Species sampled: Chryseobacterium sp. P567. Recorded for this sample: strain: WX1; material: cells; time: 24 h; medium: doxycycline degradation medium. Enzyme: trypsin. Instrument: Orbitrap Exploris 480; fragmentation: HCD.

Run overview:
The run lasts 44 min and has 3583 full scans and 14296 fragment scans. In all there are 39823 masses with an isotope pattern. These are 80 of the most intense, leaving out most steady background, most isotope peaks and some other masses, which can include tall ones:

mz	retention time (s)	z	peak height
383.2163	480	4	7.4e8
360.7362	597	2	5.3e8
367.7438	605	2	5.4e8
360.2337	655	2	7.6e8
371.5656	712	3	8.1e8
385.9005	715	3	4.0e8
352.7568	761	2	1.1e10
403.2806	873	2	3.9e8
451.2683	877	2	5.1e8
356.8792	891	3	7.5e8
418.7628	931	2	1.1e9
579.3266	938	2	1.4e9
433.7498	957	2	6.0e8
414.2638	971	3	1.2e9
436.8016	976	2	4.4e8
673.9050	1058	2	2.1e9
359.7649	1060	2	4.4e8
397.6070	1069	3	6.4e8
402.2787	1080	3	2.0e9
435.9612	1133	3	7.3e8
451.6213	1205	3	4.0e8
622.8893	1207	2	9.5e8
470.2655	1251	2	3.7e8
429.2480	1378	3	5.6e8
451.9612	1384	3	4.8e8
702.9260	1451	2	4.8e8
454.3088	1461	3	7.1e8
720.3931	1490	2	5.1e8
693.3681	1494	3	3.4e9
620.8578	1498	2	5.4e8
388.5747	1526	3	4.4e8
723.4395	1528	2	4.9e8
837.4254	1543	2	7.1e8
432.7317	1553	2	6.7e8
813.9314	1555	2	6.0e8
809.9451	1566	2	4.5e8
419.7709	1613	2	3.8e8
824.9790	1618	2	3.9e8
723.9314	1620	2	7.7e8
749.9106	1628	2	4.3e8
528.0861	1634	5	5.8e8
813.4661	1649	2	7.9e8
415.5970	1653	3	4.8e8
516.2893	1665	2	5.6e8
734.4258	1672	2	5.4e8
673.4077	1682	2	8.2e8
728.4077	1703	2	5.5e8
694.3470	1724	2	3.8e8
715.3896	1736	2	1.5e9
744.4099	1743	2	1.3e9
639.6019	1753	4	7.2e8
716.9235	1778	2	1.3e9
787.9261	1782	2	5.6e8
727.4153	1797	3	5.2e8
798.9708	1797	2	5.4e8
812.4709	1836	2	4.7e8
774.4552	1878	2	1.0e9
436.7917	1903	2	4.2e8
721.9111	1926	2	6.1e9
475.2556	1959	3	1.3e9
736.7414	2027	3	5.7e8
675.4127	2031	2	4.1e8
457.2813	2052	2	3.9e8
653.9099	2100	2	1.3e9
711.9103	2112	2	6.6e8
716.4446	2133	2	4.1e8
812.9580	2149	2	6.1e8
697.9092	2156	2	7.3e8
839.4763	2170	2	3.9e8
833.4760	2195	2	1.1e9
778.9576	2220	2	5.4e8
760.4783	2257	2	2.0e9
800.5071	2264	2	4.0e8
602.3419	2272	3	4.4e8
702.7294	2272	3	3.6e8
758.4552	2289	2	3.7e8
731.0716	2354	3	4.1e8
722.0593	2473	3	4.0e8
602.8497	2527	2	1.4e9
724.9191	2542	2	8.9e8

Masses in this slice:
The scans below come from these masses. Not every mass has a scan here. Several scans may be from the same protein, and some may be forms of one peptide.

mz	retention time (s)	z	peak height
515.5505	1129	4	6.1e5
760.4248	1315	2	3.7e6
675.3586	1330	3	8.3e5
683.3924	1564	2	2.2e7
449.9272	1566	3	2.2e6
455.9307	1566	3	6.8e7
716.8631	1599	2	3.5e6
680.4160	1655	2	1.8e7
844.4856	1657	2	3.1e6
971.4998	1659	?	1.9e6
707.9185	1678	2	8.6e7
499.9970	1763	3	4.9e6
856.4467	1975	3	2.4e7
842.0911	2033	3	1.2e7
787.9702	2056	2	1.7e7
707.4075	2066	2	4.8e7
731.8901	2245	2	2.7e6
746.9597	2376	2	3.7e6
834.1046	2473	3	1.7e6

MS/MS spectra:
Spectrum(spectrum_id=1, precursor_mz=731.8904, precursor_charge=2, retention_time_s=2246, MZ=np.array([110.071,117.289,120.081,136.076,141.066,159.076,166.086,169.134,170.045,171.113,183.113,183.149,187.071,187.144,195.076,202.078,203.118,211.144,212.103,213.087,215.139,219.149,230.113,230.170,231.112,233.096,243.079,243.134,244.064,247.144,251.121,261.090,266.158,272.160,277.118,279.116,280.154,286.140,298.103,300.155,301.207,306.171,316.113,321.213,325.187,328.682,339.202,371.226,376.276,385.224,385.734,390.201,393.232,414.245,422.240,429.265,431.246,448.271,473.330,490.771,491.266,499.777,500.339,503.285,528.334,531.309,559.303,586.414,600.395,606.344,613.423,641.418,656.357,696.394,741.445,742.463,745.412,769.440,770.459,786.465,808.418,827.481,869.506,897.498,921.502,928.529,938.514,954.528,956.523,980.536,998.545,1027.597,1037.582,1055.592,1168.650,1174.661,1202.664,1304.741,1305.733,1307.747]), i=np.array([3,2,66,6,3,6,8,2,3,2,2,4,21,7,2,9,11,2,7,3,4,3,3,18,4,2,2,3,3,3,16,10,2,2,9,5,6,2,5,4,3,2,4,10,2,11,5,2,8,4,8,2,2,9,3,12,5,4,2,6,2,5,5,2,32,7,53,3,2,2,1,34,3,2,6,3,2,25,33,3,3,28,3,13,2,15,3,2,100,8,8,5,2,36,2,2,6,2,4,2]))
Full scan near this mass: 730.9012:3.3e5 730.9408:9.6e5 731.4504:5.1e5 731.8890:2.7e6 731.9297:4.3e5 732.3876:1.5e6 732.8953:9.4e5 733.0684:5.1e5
Plausible peptides:
1. [TMT6plex]-SNQPLQTLGEF | 0.99
Protein: Fructose-1,6-bisphosphatase class 1 (fbp, A0A411DJ07, Chryseobacterium indologenes)
Fragment assignments: y1 at 166.086; b2 at 431.246; b3 at 559.303; b4 at 656.357; b5 at 769.440; b6 at 897.498; b7 at 998.545; b9 at 1168.650; y2-H2O at 277.118; b7-H2O at 980.536; a3 at 531.309; a5 at 741.445; a6 at 869.506; TLG internal at 272.160; LGE internal at 300.155; QPL internal at 339.202; Imm-F at 120.081; tag ion at 230.170

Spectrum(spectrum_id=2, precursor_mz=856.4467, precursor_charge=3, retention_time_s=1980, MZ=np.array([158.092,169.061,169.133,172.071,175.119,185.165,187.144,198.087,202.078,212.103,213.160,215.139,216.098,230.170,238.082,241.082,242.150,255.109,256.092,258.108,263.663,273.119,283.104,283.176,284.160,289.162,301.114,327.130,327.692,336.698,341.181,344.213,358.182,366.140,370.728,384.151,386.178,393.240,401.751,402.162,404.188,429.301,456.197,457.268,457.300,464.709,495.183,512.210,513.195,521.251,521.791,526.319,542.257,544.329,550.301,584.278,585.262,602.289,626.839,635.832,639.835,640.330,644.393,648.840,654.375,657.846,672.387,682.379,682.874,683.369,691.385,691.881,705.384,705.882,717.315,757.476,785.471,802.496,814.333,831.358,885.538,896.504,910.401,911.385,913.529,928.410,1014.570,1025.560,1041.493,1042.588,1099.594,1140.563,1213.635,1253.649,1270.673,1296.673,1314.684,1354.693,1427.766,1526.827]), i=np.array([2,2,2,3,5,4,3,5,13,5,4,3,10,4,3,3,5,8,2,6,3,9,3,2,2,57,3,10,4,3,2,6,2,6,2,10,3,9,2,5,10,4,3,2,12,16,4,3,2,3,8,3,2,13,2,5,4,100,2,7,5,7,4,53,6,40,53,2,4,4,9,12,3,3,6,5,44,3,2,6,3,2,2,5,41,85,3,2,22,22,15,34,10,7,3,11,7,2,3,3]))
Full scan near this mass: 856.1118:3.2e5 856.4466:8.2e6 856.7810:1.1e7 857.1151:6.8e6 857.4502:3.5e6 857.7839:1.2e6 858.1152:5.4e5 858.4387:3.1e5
Plausible peptides:
1. [TMT6plex]-NISQLQEGNTIVIPNDPTN[Deamidated]GGR | 0.98
Protein: a variant or close relative of Lipoprotein (EU348_06795, A0A411DKS1, Chryseobacterium indologenes)
Fragment assignments: y1 at 175.119; y3 at 289.162; y4 at 404.188; y6 at 602.289; y7 at 717.315; y8 at 831.358; y9 at 928.410; y9++ at 464.709; y10 at 1041.493; y10++ at 521.251; y11 at 1140.563; y12 at 1253.649; y13 at 1354.693; b1 at 344.213; b2 at 457.300; b3 at 544.329; b4 at 672.387; b5 at 785.471; b6 at 913.529; b8 at 1099.594; b9 at 1213.635; b10 at 1314.684; b11 at 1427.766; b12 at 1526.827; y1-NH3 at 158.092; y4-H2O at 386.178; y6-H2O at 584.278; y6-NH3 at 585.262; y8-NH3 at 814.333; y9-H2O at 910.401; y9-NH3 at 911.385; y9-NH3++ at 456.197; b3-H2O at 526.319; b4-H2O at 654.375; b6-NH3 at 896.504; b10-H2O at 1296.673; a2 at 429.301; a4 at 644.393; a5 at 757.476; a6 at 885.538; GN internal at 172.071; IV-CO internal at 185.165; TI-CO internal at 187.144; SQ-H2O internal at 198.087; PN internal at 212.103; IV internal at 213.160; TI internal at 215.139; SQ internal at 216.098; QL internal at 242.150; GNT-H2O internal at 255.109; QE internal at 258.108; GNT internal at 273.119; EGN-H2O internal at 283.104; EGN internal at 301.114; PND internal at 327.130; EGNT internal at 402.162; tag ion at 230.170

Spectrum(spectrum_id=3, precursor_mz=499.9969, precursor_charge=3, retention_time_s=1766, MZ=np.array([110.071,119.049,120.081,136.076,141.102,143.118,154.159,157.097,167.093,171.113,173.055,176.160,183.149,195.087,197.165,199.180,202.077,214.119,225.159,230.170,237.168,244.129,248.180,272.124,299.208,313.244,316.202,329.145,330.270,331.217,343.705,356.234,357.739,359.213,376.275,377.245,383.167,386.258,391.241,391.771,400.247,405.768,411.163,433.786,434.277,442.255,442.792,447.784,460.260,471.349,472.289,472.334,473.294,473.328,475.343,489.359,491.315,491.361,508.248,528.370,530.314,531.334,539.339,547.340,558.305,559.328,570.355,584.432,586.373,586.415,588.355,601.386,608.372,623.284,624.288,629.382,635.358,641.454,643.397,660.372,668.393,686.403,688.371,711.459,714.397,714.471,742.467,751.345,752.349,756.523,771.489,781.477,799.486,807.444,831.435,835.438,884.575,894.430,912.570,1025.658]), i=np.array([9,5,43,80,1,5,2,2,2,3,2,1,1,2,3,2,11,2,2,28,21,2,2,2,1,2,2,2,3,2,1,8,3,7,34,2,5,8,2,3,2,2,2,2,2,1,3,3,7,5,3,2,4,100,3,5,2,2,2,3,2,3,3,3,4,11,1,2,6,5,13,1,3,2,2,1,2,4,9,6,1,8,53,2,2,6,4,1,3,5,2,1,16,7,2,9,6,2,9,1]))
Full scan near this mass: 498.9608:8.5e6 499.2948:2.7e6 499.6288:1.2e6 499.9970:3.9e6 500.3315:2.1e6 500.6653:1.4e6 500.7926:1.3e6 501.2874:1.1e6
Plausible peptides:
1. LK[TMT6plex]DGVGLLPK[TMT6plex] | 0.99
Protein: Lipoprotein (EU348_06795, A0A411DKS1, Chryseobacterium indologenes)
Fragment assignments: y1 at 376.275; y2 at 473.328; y2++ at 237.168; y3 at 586.415; y5 at 756.523; b2 at 471.349; b3 at 586.373; b4 at 643.397; b5 at 742.467; b6 at 799.486; b6++ at 400.247; b7 at 912.570; b8 at 1025.658; b6-H2O at 781.477; b6-H2O++ at 391.241; b7-H2O++ at 447.784; a5 at 714.471; a6 at 771.489; a7 at 884.575; GVG internal at 214.119; DGV internal at 272.124; DGVG internal at 329.145; K[TMT6plex]DG internal at 530.314; K[TMT6plex]DGV internal at 629.382; tag ion at 230.170

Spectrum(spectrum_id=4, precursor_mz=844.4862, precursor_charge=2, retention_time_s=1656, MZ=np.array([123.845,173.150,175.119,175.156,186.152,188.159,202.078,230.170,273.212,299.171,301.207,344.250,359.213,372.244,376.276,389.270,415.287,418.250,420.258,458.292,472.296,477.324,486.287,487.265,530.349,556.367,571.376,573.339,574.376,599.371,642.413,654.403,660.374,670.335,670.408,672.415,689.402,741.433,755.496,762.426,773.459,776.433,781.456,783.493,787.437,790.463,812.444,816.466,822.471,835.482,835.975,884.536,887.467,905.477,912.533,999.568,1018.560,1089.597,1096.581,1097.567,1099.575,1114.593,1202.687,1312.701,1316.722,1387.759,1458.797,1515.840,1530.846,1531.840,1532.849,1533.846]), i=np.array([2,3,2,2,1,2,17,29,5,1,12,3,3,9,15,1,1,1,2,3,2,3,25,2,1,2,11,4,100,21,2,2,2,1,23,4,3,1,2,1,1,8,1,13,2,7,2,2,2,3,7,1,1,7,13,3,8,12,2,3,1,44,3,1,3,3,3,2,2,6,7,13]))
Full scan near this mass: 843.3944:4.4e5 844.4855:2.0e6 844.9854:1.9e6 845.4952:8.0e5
Plausible peptides:
1. [TMT6plex]-AANIALESDPTK[TMT6plex] | 0.99
Protein: L-serine dehydratase (AOB46_03555, A0A0N0IYG4, Chryseobacterium indologenes)
Fragment assignments: y1 at 376.276; y2 at 477.324; y3 at 574.376; y4 at 689.402; y5 at 776.433; y6 at 905.477; y7 at 1018.560; y8 at 1089.597; y9 at 1202.687; y10 at 1316.722; y11 at 1387.759; b1 at 301.207; b2 at 372.244; b3 at 486.287; b4 at 599.371; b5 at 670.408; b6 at 783.493; b7 at 912.533; b8 at 999.568; b9 at 1114.593; b11 at 1312.701; y3-H2O at 556.367; y6-H2O at 887.467; b9-H2O at 1096.581; b9-NH3 at 1097.567; a1 at 273.212; a2 at 344.250; a3 at 458.292; a4 at 571.376; a5 at 642.413; a6 at 755.496; a7 at 884.536; precursor-H2O++ at 835.482; precursor-NH3++ at 835.975; ANI internal at 299.171; tag ion at 230.170

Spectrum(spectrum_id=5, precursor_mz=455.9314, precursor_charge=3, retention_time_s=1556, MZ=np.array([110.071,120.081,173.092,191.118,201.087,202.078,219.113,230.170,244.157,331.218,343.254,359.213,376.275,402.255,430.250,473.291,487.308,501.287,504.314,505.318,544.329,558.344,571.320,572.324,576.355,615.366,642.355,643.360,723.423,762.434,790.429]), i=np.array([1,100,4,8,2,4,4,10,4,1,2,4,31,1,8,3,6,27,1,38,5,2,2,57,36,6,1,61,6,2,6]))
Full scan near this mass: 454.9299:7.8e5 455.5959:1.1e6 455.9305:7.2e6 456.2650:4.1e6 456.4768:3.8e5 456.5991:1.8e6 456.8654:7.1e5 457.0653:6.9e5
Plausible peptides:
1. [TMT6plex]-EAAAAFAEK[TMT6plex] | 0.99
Protein: 1,2-phenylacetyl-CoA epoxidase subunit A (EU348_20025, A0A411DSI6, Chryseobacterium indologenes)
Fragment assignments: y1 at 376.275; y2 at 505.318; y3 at 576.355; y4 at 723.423; b1 at 359.213; b2 at 430.250; b3 at 501.287; b4 at 572.324; b5 at 643.360; b6 at 790.429; y2-H2O at 487.308; y2-H2O++ at 244.157; y3-H2O at 558.344; a1 at 331.218; a2 at 402.255; a3 at 473.291; a4 at 544.329; a5 at 615.366; a6 at 762.434; AE-CO internal at 173.092; AF-CO internal at 191.118; AE internal at 201.087; AF internal at 219.113; Imm-F at 120.081; tag ion at 230.170

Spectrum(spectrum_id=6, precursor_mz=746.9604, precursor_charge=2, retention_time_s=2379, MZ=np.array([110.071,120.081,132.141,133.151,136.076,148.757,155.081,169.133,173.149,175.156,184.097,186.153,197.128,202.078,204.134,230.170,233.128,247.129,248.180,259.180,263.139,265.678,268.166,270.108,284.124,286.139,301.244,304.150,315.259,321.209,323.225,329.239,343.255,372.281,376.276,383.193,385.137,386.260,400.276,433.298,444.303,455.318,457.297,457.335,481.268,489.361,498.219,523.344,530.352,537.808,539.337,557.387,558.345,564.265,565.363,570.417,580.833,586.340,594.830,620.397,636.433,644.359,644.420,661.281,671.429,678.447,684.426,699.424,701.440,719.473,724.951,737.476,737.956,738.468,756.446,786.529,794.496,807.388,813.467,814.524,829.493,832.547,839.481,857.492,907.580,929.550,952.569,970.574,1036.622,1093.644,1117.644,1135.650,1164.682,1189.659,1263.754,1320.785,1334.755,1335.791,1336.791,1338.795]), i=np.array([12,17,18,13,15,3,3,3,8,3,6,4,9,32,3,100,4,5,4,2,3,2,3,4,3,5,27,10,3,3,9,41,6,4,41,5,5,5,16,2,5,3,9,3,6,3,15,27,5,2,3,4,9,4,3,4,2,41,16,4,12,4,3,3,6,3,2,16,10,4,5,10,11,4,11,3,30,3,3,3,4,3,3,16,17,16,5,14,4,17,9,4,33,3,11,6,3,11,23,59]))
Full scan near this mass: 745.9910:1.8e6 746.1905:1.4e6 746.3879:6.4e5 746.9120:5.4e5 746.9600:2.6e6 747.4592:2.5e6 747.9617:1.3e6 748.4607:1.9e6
Plausible peptides:
1. [TMT6plex]-VAGEIGTLFK[TMT6plex] | 0.99
Protein: L-serine dehydratase (AOB46_03555, A0A0N0IYG4, Chryseobacterium indologenes)
Fragment assignments: y1 at 376.276; y2 at 523.344; y3 at 636.433; y4 at 737.476; y5 at 794.496; y6 at 907.580; y7 at 1036.622; y8 at 1093.644; y9 at 1164.682; b1 at 329.239; b2 at 400.276; b3 at 457.297; b4 at 586.340; b5 at 699.424; b6 at 756.446; b7 at 857.492; b8 at 970.574; b9 at 1117.644; b7-H2O at 839.481; b8-H2O at 952.569; a1 at 301.244; a2 at 372.281; a4 at 558.345; a5 at 671.429; a7 at 829.493; precursor-H2O++ at 737.956; Imm-F at 120.081; tag ion at 230.170

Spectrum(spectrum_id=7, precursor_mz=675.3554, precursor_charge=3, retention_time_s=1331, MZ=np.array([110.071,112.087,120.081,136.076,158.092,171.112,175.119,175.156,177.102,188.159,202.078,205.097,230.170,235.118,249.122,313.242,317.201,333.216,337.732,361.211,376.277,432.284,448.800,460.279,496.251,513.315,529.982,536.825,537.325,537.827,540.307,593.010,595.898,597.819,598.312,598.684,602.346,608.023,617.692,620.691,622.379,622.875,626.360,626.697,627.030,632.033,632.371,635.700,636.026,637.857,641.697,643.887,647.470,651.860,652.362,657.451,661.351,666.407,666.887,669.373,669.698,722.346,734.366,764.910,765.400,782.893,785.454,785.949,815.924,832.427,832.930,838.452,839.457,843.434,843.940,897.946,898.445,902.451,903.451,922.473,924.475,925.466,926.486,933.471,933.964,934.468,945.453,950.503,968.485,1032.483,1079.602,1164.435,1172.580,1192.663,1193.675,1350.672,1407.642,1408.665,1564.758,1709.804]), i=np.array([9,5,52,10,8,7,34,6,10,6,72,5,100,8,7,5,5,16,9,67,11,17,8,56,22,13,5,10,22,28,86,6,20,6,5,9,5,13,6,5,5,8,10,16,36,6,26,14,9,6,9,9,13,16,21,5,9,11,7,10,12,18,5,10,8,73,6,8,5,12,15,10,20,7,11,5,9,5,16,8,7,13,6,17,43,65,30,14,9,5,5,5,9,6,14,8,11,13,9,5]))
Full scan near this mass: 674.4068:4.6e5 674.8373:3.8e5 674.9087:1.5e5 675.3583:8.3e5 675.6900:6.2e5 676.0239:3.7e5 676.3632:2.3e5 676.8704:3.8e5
Plausible peptides:
1. [TMT6plex]-MVPGSEDK[TMT6plex]PETGYR | 0.99
Protein: Glycoside hydrolase family 92 protein (EU348_17825, A0A411DRH7, Chryseobacterium indologenes)
Fragment assignments: y1 at 175.119; y4 at 496.251; y6 at 722.346; y7 at 1079.602; y7++ at 540.307; y8++ at 597.819; y11++ at 734.366; y12++ at 782.893; y13++ at 832.427; b1 at 361.211; b2 at 460.279; b7 at 945.453; b8++ at 651.860; b10++ at 764.910; b12++ at 843.940; b13++ at 925.466; y1-NH3 at 158.092; a1 at 333.216; a2 at 432.284; PGSEDK[TMT6plex] internal at 843.434; Imm-R-NH3 at 112.087; Imm-Y at 136.076; tag ion at 230.170; b8++ 13C at 652.362; y13++ 13C at 832.930

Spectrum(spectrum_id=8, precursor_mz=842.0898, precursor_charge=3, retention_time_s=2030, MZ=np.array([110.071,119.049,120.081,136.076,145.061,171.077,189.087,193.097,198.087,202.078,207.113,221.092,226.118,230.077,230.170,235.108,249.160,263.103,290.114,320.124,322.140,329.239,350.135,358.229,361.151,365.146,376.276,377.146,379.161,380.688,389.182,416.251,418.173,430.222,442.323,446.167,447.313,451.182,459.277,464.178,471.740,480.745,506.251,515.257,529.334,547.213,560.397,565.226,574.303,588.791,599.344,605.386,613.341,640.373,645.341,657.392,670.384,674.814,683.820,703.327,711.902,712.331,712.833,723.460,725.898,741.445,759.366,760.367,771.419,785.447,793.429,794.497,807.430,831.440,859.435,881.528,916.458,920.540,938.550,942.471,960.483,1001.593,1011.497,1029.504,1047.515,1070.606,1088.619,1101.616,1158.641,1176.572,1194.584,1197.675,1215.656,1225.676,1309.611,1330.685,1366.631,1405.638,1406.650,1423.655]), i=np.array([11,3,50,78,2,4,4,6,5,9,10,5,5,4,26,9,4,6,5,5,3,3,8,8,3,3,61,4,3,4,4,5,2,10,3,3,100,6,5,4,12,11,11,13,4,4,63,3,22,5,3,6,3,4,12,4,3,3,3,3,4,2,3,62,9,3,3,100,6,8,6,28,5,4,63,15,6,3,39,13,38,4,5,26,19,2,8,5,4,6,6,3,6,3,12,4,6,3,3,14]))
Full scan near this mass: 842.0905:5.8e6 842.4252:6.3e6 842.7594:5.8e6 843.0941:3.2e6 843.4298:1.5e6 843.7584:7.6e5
Plausible peptides:
1. [TMT6plex]-QTDADVTSFDGGYGSAYLAK[TMT6plex] | 0.99
Protein: 1,4-dihydroxy-2-naphthoyl-CoA synthase (menB, A0A1Z3W0P2, Chryseobacterium indologenes)
Fragment assignments: y1 at 376.276; y2 at 447.313; y3 at 560.397; y4 at 723.460; y5 at 794.497; y6 at 881.528; y7 at 938.550; y8 at 1101.616; y9 at 1158.641; y10 at 1215.656; y11 at 1330.685; b1 at 358.229; b2 at 459.277; b3 at 574.303; b4 at 645.341; b5 at 760.367; b6 at 859.435; b7 at 960.483; b8 at 1047.515; b9 at 1194.584; b10 at 1309.611; b11 at 1366.631; b12 at 1423.655; y7-H2O at 920.540; b7-H2O at 942.471; b8-H2O at 1029.504; b9-H2O at 1176.572; b12-H2O at 1405.638; a6 at 831.440; GS internal at 145.061; TS-H2O internal at 171.077; TS internal at 189.087; GY-CO internal at 193.097; SF-CO internal at 207.113; GY internal at 221.092; DGG internal at 230.077; SF internal at 235.108; FD internal at 263.103; FDG internal at 320.124; SAY internal at 322.140; SFD internal at 350.135; GYGS internal at 365.146; FDGG internal at 377.146; YGSA internal at 379.161; TSFD internal at 451.182; Imm-F at 120.081; Imm-Y at 136.076; tag ion at 230.170; b12-H2O 13C at 1406.650

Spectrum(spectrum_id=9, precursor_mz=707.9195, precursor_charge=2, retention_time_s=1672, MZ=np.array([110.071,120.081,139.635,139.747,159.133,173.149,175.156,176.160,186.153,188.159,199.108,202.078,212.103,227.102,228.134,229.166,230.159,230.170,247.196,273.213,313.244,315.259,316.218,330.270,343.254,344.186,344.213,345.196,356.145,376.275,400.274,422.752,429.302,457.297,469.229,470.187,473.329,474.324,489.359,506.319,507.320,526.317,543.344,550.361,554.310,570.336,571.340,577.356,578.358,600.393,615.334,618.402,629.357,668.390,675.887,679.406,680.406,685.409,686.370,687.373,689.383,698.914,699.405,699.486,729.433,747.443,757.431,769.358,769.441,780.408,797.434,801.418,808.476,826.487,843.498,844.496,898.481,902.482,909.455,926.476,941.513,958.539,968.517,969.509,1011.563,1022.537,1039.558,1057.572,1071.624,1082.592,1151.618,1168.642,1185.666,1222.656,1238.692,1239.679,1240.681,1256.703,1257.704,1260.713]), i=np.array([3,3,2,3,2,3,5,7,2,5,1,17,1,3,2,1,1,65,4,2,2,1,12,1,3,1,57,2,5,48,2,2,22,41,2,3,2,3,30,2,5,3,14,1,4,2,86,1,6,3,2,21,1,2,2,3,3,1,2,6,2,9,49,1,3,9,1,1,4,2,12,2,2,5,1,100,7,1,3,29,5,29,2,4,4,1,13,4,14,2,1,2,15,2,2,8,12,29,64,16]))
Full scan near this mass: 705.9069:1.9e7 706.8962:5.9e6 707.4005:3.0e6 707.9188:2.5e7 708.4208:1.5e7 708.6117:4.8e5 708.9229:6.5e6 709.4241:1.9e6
Plausible peptides:
1. [TMT6plex]-NLNPEEIK[TMT6plex] | 0.99
Protein: Phosphate ABC transporter substrate-binding protein (EU348_01940, A0A411DHZ2, Chryseobacterium indologenes)
Fragment assignments: y1 at 376.275; y2 at 489.359; y3 at 618.402; y4 at 747.443; y5 at 844.496; y5++ at 422.752; y6 at 958.539; y7 at 1071.624; b1 at 344.213; b2 at 457.297; b3 at 571.340; b4 at 668.390; b5 at 797.434; b6 at 926.476; b7 at 1039.558; y3-H2O at 600.393; y4-H2O at 729.433; y5-H2O at 826.487; y6-NH3 at 941.513; b3-NH3 at 554.310; b5-NH3 at 780.408; b6-NH3 at 909.455; b7-NH3 at 1022.537; a1 at 316.218; a2 at 429.302; a3 at 543.344; a5 at 769.441; a6 at 898.481; a7 at 1011.563; precursor-H2O++ at 698.914; precursor-NH3++ at 699.405; PE-CO internal at 199.108; NP internal at 212.103; PE internal at 227.102; LN internal at 228.134; PEE internal at 356.145; PEEI internal at 469.229; NPEE internal at 470.187; tag ion at 230.170

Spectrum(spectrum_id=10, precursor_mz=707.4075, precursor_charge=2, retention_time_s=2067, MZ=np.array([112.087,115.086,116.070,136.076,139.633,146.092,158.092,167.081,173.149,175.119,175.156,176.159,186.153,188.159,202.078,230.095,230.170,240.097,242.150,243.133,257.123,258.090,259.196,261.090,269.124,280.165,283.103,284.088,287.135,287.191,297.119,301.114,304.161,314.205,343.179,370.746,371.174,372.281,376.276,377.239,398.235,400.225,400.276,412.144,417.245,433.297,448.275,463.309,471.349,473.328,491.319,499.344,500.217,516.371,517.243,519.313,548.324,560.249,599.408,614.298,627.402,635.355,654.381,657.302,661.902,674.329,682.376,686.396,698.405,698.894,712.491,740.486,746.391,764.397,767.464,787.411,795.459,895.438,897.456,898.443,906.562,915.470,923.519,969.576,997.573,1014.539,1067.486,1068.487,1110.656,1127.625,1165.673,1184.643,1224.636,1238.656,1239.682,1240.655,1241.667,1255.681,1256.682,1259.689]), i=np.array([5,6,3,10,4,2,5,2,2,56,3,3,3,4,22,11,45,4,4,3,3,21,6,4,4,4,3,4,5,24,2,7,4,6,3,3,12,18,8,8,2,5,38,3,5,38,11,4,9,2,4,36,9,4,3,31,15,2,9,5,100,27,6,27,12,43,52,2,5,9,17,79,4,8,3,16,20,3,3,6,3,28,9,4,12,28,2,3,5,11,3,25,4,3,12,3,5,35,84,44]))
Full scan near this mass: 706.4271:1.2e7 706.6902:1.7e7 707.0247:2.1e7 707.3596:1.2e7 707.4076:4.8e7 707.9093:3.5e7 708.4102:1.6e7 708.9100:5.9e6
Plausible peptides:
1. [TMT6plex]-GLVQIPC[Carbamidomethyl]IER | 0.99
Protein: L-serine dehydratase (AOB46_03555, A0A0N0IYG4, Chryseobacterium indologenes)
Fragment assignments: y1 at 175.119; y2 at 304.161; y3 at 417.245; y5 at 674.329; y6 at 787.411; y7 at 915.470; y8 at 1014.539; y9 at 1127.625; b1 at 287.191; b2 at 400.276; b3 at 499.344; b4 at 627.402; b5 at 740.486; b7 at 997.573; b8 at 1110.656; y1-NH3 at 158.092; y2-NH3 at 287.135; y4-NH3 at 560.249; y5-NH3 at 657.302; y7-H2O at 897.456; y7-NH3 at 898.443; a1 at 259.196; a2 at 372.281; a3 at 471.349; a4 at 599.408; a5 at 712.491; a7 at 969.576; precursor-H2O++ at 698.405; precursor-NH3++ at 698.894; PC[Carbamidomethyl]-CO internal at 230.095; QI internal at 242.150; IE internal at 243.133; PC[Carbamidomethyl] internal at 258.090; IPC[Carbamidomethyl] internal at 371.174; PC[Carbamidomethyl]IE internal at 500.217; Imm-R-NH3 at 112.087; tag ion at 230.170

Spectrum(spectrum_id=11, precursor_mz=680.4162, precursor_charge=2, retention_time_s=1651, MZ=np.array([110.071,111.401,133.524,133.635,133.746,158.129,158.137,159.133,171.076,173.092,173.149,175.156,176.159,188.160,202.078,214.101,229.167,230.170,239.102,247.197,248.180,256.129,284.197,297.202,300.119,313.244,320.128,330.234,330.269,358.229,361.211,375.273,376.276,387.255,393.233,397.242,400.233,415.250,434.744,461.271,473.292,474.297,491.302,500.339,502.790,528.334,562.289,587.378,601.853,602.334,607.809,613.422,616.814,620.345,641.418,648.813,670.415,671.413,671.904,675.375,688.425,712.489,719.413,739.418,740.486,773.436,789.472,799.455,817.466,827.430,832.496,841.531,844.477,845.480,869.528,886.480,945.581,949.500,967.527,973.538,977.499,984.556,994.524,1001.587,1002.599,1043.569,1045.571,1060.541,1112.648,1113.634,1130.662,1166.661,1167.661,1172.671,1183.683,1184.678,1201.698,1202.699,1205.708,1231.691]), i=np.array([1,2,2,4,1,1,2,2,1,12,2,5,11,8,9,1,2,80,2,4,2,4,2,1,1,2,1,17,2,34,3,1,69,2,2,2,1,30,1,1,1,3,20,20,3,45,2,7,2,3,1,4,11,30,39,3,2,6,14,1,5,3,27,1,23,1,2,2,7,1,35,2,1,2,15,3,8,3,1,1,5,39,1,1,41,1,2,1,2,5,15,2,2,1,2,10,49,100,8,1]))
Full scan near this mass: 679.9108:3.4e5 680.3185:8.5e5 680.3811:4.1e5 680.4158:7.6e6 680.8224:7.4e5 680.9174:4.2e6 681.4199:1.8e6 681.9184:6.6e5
Plausible peptides:
1. [TMT6plex]-QGILVEDK[TMT6plex] | 0.99
Protein: Lipoprotein (EU348_06795, A0A411DKS1, Chryseobacterium indologenes)
Fragment assignments: y1 at 376.276; y2 at 491.302; y3 at 620.345; y4 at 719.413; y5 at 832.496; y6 at 945.581; y6++ at 473.292; y7 at 1002.599; b1 at 358.229; b2 at 415.250; b3 at 528.334; b4 at 641.418; b5 at 740.486; b6 at 869.528; b7 at 984.556; y3-H2O at 602.334; b2-H2O at 397.242; b7-NH3 at 967.527; a1 at 330.234; a2 at 387.255; a3 at 500.339; a4 at 613.422; a5 at 712.489; a6 at 841.531; precursor-H2O++ at 671.413; precursor-NH3++ at 671.904; GIL internal at 284.197; tag ion at 230.170

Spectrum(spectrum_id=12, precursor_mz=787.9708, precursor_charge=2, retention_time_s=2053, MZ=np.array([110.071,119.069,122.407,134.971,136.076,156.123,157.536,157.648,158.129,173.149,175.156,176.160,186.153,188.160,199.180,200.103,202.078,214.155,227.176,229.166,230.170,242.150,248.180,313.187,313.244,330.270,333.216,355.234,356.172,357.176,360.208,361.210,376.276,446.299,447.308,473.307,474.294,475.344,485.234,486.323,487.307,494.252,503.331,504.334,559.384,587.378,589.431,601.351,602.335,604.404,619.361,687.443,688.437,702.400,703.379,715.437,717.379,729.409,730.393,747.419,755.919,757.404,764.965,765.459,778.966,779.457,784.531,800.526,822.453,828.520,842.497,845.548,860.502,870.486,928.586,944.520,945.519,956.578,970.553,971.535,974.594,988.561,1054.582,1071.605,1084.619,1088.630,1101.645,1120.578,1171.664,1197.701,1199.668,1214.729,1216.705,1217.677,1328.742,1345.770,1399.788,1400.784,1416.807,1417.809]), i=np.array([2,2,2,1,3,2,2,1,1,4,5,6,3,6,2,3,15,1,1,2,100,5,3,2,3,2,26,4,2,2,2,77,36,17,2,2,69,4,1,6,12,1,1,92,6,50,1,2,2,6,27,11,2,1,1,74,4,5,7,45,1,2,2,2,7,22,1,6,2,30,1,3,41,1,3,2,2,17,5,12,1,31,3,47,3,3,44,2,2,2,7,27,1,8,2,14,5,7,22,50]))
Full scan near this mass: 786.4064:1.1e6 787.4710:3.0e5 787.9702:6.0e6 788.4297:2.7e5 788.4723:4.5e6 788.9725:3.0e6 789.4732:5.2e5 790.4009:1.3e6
Plausible peptides:
1. [TMT6plex]-MILQIQDQK[TMT6plex] | 0.99
Protein: histidine kinase (EU348_01795, A0A411DHV0, Chryseobacterium indologenes)
Fragment assignments: y1 at 376.276; y2 at 504.334; y3 at 619.361; y4 at 747.419; y5 at 860.502; y6 at 988.561; y7 at 1101.645; y8 at 1214.729; b1 at 361.210; b2 at 474.294; b3 at 587.378; b4 at 715.437; b5 at 828.520; b6 at 956.578; b7 at 1071.605; b8 at 1199.668; y2-H2O at 486.323; y2-NH3 at 487.307; y3-H2O at 601.351; y3-NH3 at 602.335; y4-H2O at 729.409; y4-NH3 at 730.393; y5-H2O at 842.497; y6-H2O at 970.553; y6-NH3 at 971.535; y7-NH3 at 1084.619; y8-NH3 at 1197.701; b7-NH3 at 1054.582; a1 at 333.216; a2 at 446.299; a3 at 559.384; a4 at 687.443; a5 at 800.526; a6 at 928.586; a8 at 1171.664; precursor-H2O++ at 778.966; precursor-NH3++ at 779.457; IL-CO internal at 199.180; LQ-CO internal at 214.155; IL internal at 227.176; LQ internal at 242.150; ILQ internal at 355.234; IQD internal at 357.176; QIQD internal at 485.234; tag ion at 230.170

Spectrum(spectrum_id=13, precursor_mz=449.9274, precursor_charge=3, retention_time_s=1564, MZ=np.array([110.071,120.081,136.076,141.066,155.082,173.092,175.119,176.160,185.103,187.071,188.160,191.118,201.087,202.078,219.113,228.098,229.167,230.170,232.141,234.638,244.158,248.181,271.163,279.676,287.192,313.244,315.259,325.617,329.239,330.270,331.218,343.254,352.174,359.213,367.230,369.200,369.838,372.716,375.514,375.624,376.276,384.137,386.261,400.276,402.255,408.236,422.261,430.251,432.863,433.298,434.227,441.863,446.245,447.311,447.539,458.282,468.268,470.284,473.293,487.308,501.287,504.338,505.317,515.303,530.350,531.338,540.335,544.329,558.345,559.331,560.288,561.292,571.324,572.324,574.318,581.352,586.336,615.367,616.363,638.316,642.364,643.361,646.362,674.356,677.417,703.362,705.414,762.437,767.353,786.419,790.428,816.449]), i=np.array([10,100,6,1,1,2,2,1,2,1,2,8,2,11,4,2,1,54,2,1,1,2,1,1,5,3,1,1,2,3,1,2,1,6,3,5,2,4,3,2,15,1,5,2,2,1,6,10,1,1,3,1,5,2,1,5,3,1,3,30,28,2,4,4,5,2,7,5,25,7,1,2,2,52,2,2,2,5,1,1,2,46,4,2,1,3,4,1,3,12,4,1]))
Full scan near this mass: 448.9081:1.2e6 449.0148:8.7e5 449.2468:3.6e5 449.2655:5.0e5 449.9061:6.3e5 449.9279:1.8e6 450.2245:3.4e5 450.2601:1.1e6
Against scan 5, this peptide measures about 18.01 Da lighter. Shared peaks include that scan's b1, b2, b3, b4, b5, b6 and y1. Shifted by that mass: scan 5's y2 to 487.308, y3 to 558.345, y4 to 705.414.
Plausible peptides:
1. [TMT6plex]-EAAAAFAE[Dehydrated]K[TMT6plex] | 0.90
Protein: 1,2-phenylacetyl-CoA epoxidase subunit A (EU348_20025, A0A411DSI6, Chryseobacterium indologenes)
Fragment assignments: y1 at 376.276; y2 at 487.308; y2++ at 244.158; y3 at 558.345; y3++ at 279.676; y4 at 705.414; b1 at 359.213; b2 at 430.251; b3 at 501.287; b4 at 572.324; b5 at 643.361; b6 at 790.428; y2-NH3 at 470.284; y3-H2O at 540.335; y3-NH3++ at 271.163; a1 at 331.218; a2 at 402.255; a3 at 473.293; a4 at 544.329; a5 at 615.367; a6 at 762.437; AF-CO internal at 191.118; AF internal at 219.113; Imm-F at 120.081; tag ion at 230.170

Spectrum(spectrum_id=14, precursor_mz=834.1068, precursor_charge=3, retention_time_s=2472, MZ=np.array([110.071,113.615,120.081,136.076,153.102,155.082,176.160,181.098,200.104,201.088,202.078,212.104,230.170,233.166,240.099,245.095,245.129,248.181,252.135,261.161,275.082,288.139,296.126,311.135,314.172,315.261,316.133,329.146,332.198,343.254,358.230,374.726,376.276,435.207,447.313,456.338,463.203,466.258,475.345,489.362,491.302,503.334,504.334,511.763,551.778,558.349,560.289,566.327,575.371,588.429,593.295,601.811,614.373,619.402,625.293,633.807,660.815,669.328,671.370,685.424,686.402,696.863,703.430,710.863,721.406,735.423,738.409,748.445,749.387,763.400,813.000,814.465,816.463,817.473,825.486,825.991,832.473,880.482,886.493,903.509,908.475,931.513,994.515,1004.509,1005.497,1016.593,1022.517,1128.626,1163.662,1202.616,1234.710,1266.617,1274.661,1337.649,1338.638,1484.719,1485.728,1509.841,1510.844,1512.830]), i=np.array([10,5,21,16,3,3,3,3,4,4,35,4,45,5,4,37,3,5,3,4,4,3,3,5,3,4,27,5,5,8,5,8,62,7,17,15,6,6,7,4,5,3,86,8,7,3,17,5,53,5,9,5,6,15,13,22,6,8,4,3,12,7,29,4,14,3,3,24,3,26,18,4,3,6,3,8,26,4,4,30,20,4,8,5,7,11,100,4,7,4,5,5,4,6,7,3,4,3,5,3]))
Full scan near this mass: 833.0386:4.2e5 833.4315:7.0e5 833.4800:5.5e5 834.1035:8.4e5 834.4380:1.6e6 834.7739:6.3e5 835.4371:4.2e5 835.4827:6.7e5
Plausible peptides: none found

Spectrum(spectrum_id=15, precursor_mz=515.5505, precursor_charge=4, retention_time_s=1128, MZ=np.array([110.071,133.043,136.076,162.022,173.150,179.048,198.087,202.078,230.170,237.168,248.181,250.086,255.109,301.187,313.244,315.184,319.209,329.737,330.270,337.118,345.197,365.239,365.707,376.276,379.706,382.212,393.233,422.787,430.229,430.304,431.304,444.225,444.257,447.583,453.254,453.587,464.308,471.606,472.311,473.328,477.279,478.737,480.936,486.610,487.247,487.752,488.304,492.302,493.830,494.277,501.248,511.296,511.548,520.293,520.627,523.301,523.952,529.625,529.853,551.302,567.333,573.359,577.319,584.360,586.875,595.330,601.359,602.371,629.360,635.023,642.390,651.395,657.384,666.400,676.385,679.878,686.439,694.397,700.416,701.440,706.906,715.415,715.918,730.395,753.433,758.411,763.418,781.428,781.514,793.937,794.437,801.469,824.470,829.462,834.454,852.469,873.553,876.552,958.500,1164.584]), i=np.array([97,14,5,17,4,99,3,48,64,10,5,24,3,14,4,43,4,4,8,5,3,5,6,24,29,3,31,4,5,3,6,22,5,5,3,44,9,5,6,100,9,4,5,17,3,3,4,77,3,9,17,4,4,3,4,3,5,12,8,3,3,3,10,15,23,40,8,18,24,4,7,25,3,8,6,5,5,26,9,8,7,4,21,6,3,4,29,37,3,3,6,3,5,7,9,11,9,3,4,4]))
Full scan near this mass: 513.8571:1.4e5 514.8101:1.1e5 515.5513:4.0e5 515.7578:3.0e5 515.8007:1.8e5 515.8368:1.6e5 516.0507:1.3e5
Plausible peptides:
1. [TMT6plex]-YVHEENK[TMT6plex]VEPK[TMT6plex] | 0.99
Protein: 1,2-phenylacetyl-CoA epoxidase subunit A (EU348_20025, A0A411DSI6, Chryseobacterium indologenes)
Fragment assignments: y1 at 376.276; y2 at 473.328; y2++ at 237.168; y3 at 602.371; y4 at 701.440; y5++ at 529.853; y6++ at 586.875; y7++ at 651.395; y8++ at 715.918; y9+++ at 523.301; b1 at 393.233; b2 at 492.302; b3 at 629.360; b3++ at 315.184; b4++ at 379.706; b5++ at 444.225; b6++ at 501.248; b7++ at 679.878; b7+++ at 453.587; b8+++ at 486.610; b9++ at 793.937; b9+++ at 529.625; y3-H2O at 584.360; y7-H2O++ at 642.390; y8-H2O++ at 706.906; a1 at 365.239; a2 at 464.308; precursor-NH3++++ at 511.296; NK[TMT6plex] internal at 472.311; ENK[TMT6plex]V internal at 700.416; EENK[TMT6plex] internal at 730.395; Imm-H at 110.071; Imm-Y at 136.076; tag ion at 230.170; precursor-NH3++++ 13C at 511.548; b9++ 13C at 794.437

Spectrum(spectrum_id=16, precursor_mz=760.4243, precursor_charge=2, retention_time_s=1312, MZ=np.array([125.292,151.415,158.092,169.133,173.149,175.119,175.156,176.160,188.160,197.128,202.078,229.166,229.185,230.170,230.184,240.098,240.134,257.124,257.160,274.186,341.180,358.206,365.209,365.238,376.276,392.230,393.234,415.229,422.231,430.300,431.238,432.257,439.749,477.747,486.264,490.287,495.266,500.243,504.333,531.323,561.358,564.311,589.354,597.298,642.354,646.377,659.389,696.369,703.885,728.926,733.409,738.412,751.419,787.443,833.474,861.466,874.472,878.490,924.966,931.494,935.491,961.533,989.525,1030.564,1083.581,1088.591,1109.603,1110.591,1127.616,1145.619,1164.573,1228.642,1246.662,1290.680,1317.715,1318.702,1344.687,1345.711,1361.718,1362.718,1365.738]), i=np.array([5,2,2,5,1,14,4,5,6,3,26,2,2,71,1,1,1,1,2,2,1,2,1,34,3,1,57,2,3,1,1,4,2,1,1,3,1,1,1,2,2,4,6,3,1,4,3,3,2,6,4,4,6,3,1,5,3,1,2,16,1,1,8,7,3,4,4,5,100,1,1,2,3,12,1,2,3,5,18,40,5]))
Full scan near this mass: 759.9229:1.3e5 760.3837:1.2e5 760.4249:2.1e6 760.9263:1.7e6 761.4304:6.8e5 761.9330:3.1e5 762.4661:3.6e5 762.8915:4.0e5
Plausible peptides:
1. [TMT6plex]-YPVGSQQVGTVR | 0.75
Fragment assignments: y1 at 175.119; y2 at 274.186; y4 at 432.257; y5 at 531.323; y6 at 659.389; y7 at 787.443; y8 at 874.472; y9 at 931.494; y10 at 1030.564; y11 at 1127.616; y11++ at 564.311; b1 at 393.234; b2 at 490.287; b3 at 589.354; b4 at 646.377; b5 at 733.409; b6 at 861.466; b7 at 989.525; b8 at 1088.591; b9 at 1145.619; b10 at 1246.662; y1-NH3 at 158.092; y2-NH3 at 257.160; y3-NH3 at 358.206; y4-NH3 at 415.229; y6-NH3 at 642.354; y11-H2O at 1109.603; y11-NH3 at 1110.591; b10-H2O at 1228.642; a1 at 365.238; a3 at 561.358; a6 at 833.474; a7 at 961.533; precursor-H2O++ at 751.419; PV-CO internal at 169.133; PV internal at 197.128; QQ internal at 257.124; PVGS internal at 341.180; PVGSQQ internal at 597.298; tag ion at 230.170

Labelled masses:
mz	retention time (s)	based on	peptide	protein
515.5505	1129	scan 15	[TMT6plex]-YVHEENK[TMT6plex]VEPK[TMT6plex]	1,2-phenylacetyl-CoA epoxidase subunit A (A0A411DSI6)
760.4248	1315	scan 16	[TMT6plex]-YPVGSQQVGTVR (uncertain)	-
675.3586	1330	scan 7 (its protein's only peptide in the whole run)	[TMT6plex]-MVPGSEDK[TMT6plex]PETGYR	Glycoside hydrolase family 92 protein (A0A411DRH7) (rests on one peptide)
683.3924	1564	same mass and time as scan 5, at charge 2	[TMT6plex]-EAAAAFAEK[TMT6plex]	1,2-phenylacetyl-CoA epoxidase subunit A (A0A411DSI6)
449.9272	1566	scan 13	[TMT6plex]-EAAAAFAE[Dehydrated]K[TMT6plex]	1,2-phenylacetyl-CoA epoxidase subunit A (A0A411DSI6)
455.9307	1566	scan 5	[TMT6plex]-EAAAAFAEK[TMT6plex]	1,2-phenylacetyl-CoA epoxidase subunit A (A0A411DSI6)
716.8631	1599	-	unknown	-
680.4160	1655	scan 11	[TMT6plex]-QGILVEDK[TMT6plex]	Lipoprotein (A0A411DKS1)
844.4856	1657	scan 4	[TMT6plex]-AANIALESDPTK[TMT6plex]	L-serine dehydratase (A0A0N0IYG4)
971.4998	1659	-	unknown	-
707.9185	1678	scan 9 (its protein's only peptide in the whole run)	[TMT6plex]-NLNPEEIK[TMT6plex]	Phosphate ABC transporter substrate-binding protein (A0A411DHZ2) (rests on one peptide)
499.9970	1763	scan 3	LK[TMT6plex]DGVGLLPK[TMT6plex]	Lipoprotein (A0A411DKS1)
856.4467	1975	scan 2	[TMT6plex]-NISQLQEGNTIVIPNDPTN[Deamidated]GGR	a variant or close relative of Lipoprotein (A0A411DKS1)
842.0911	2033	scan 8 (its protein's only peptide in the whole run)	[TMT6plex]-QTDADVTSFDGGYGSAYLAK[TMT6plex]	menB (rests on one peptide)
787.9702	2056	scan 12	[TMT6plex]-MILQIQDQK[TMT6plex]	histidine kinase (A0A411DHV0)
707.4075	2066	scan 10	[TMT6plex]-GLVQIPC[Carbamidomethyl]IER	L-serine dehydratase (A0A0N0IYG4)
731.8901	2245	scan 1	[TMT6plex]-SNQPLQTLGEF	fbp
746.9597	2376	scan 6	[TMT6plex]-VAGEIGTLFK[TMT6plex]	L-serine dehydratase (A0A0N0IYG4)
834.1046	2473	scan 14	unknown	-

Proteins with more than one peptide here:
- Scans 2, 3 and 11: 3 peptides of Lipoprotein (EU348_06795, A0A411DKS1, Chryseobacterium indologenes) or of its close relatives.
- Scans 4, 6 and 10: 3 peptides of L-serine dehydratase (AOB46_03555, A0A0N0IYG4, Chryseobacterium indologenes). These scans cover residues 334-343, 402-411 and 422-433 of its 473 residues.
- Scans 5, 13 and 15: 2 peptides of 1,2-phenylacetyl-CoA epoxidase subunit A (EU348_20025, A0A411DSI6, Chryseobacterium indologenes). These scans cover residues 9-19 and 298-306 of its 312 residues.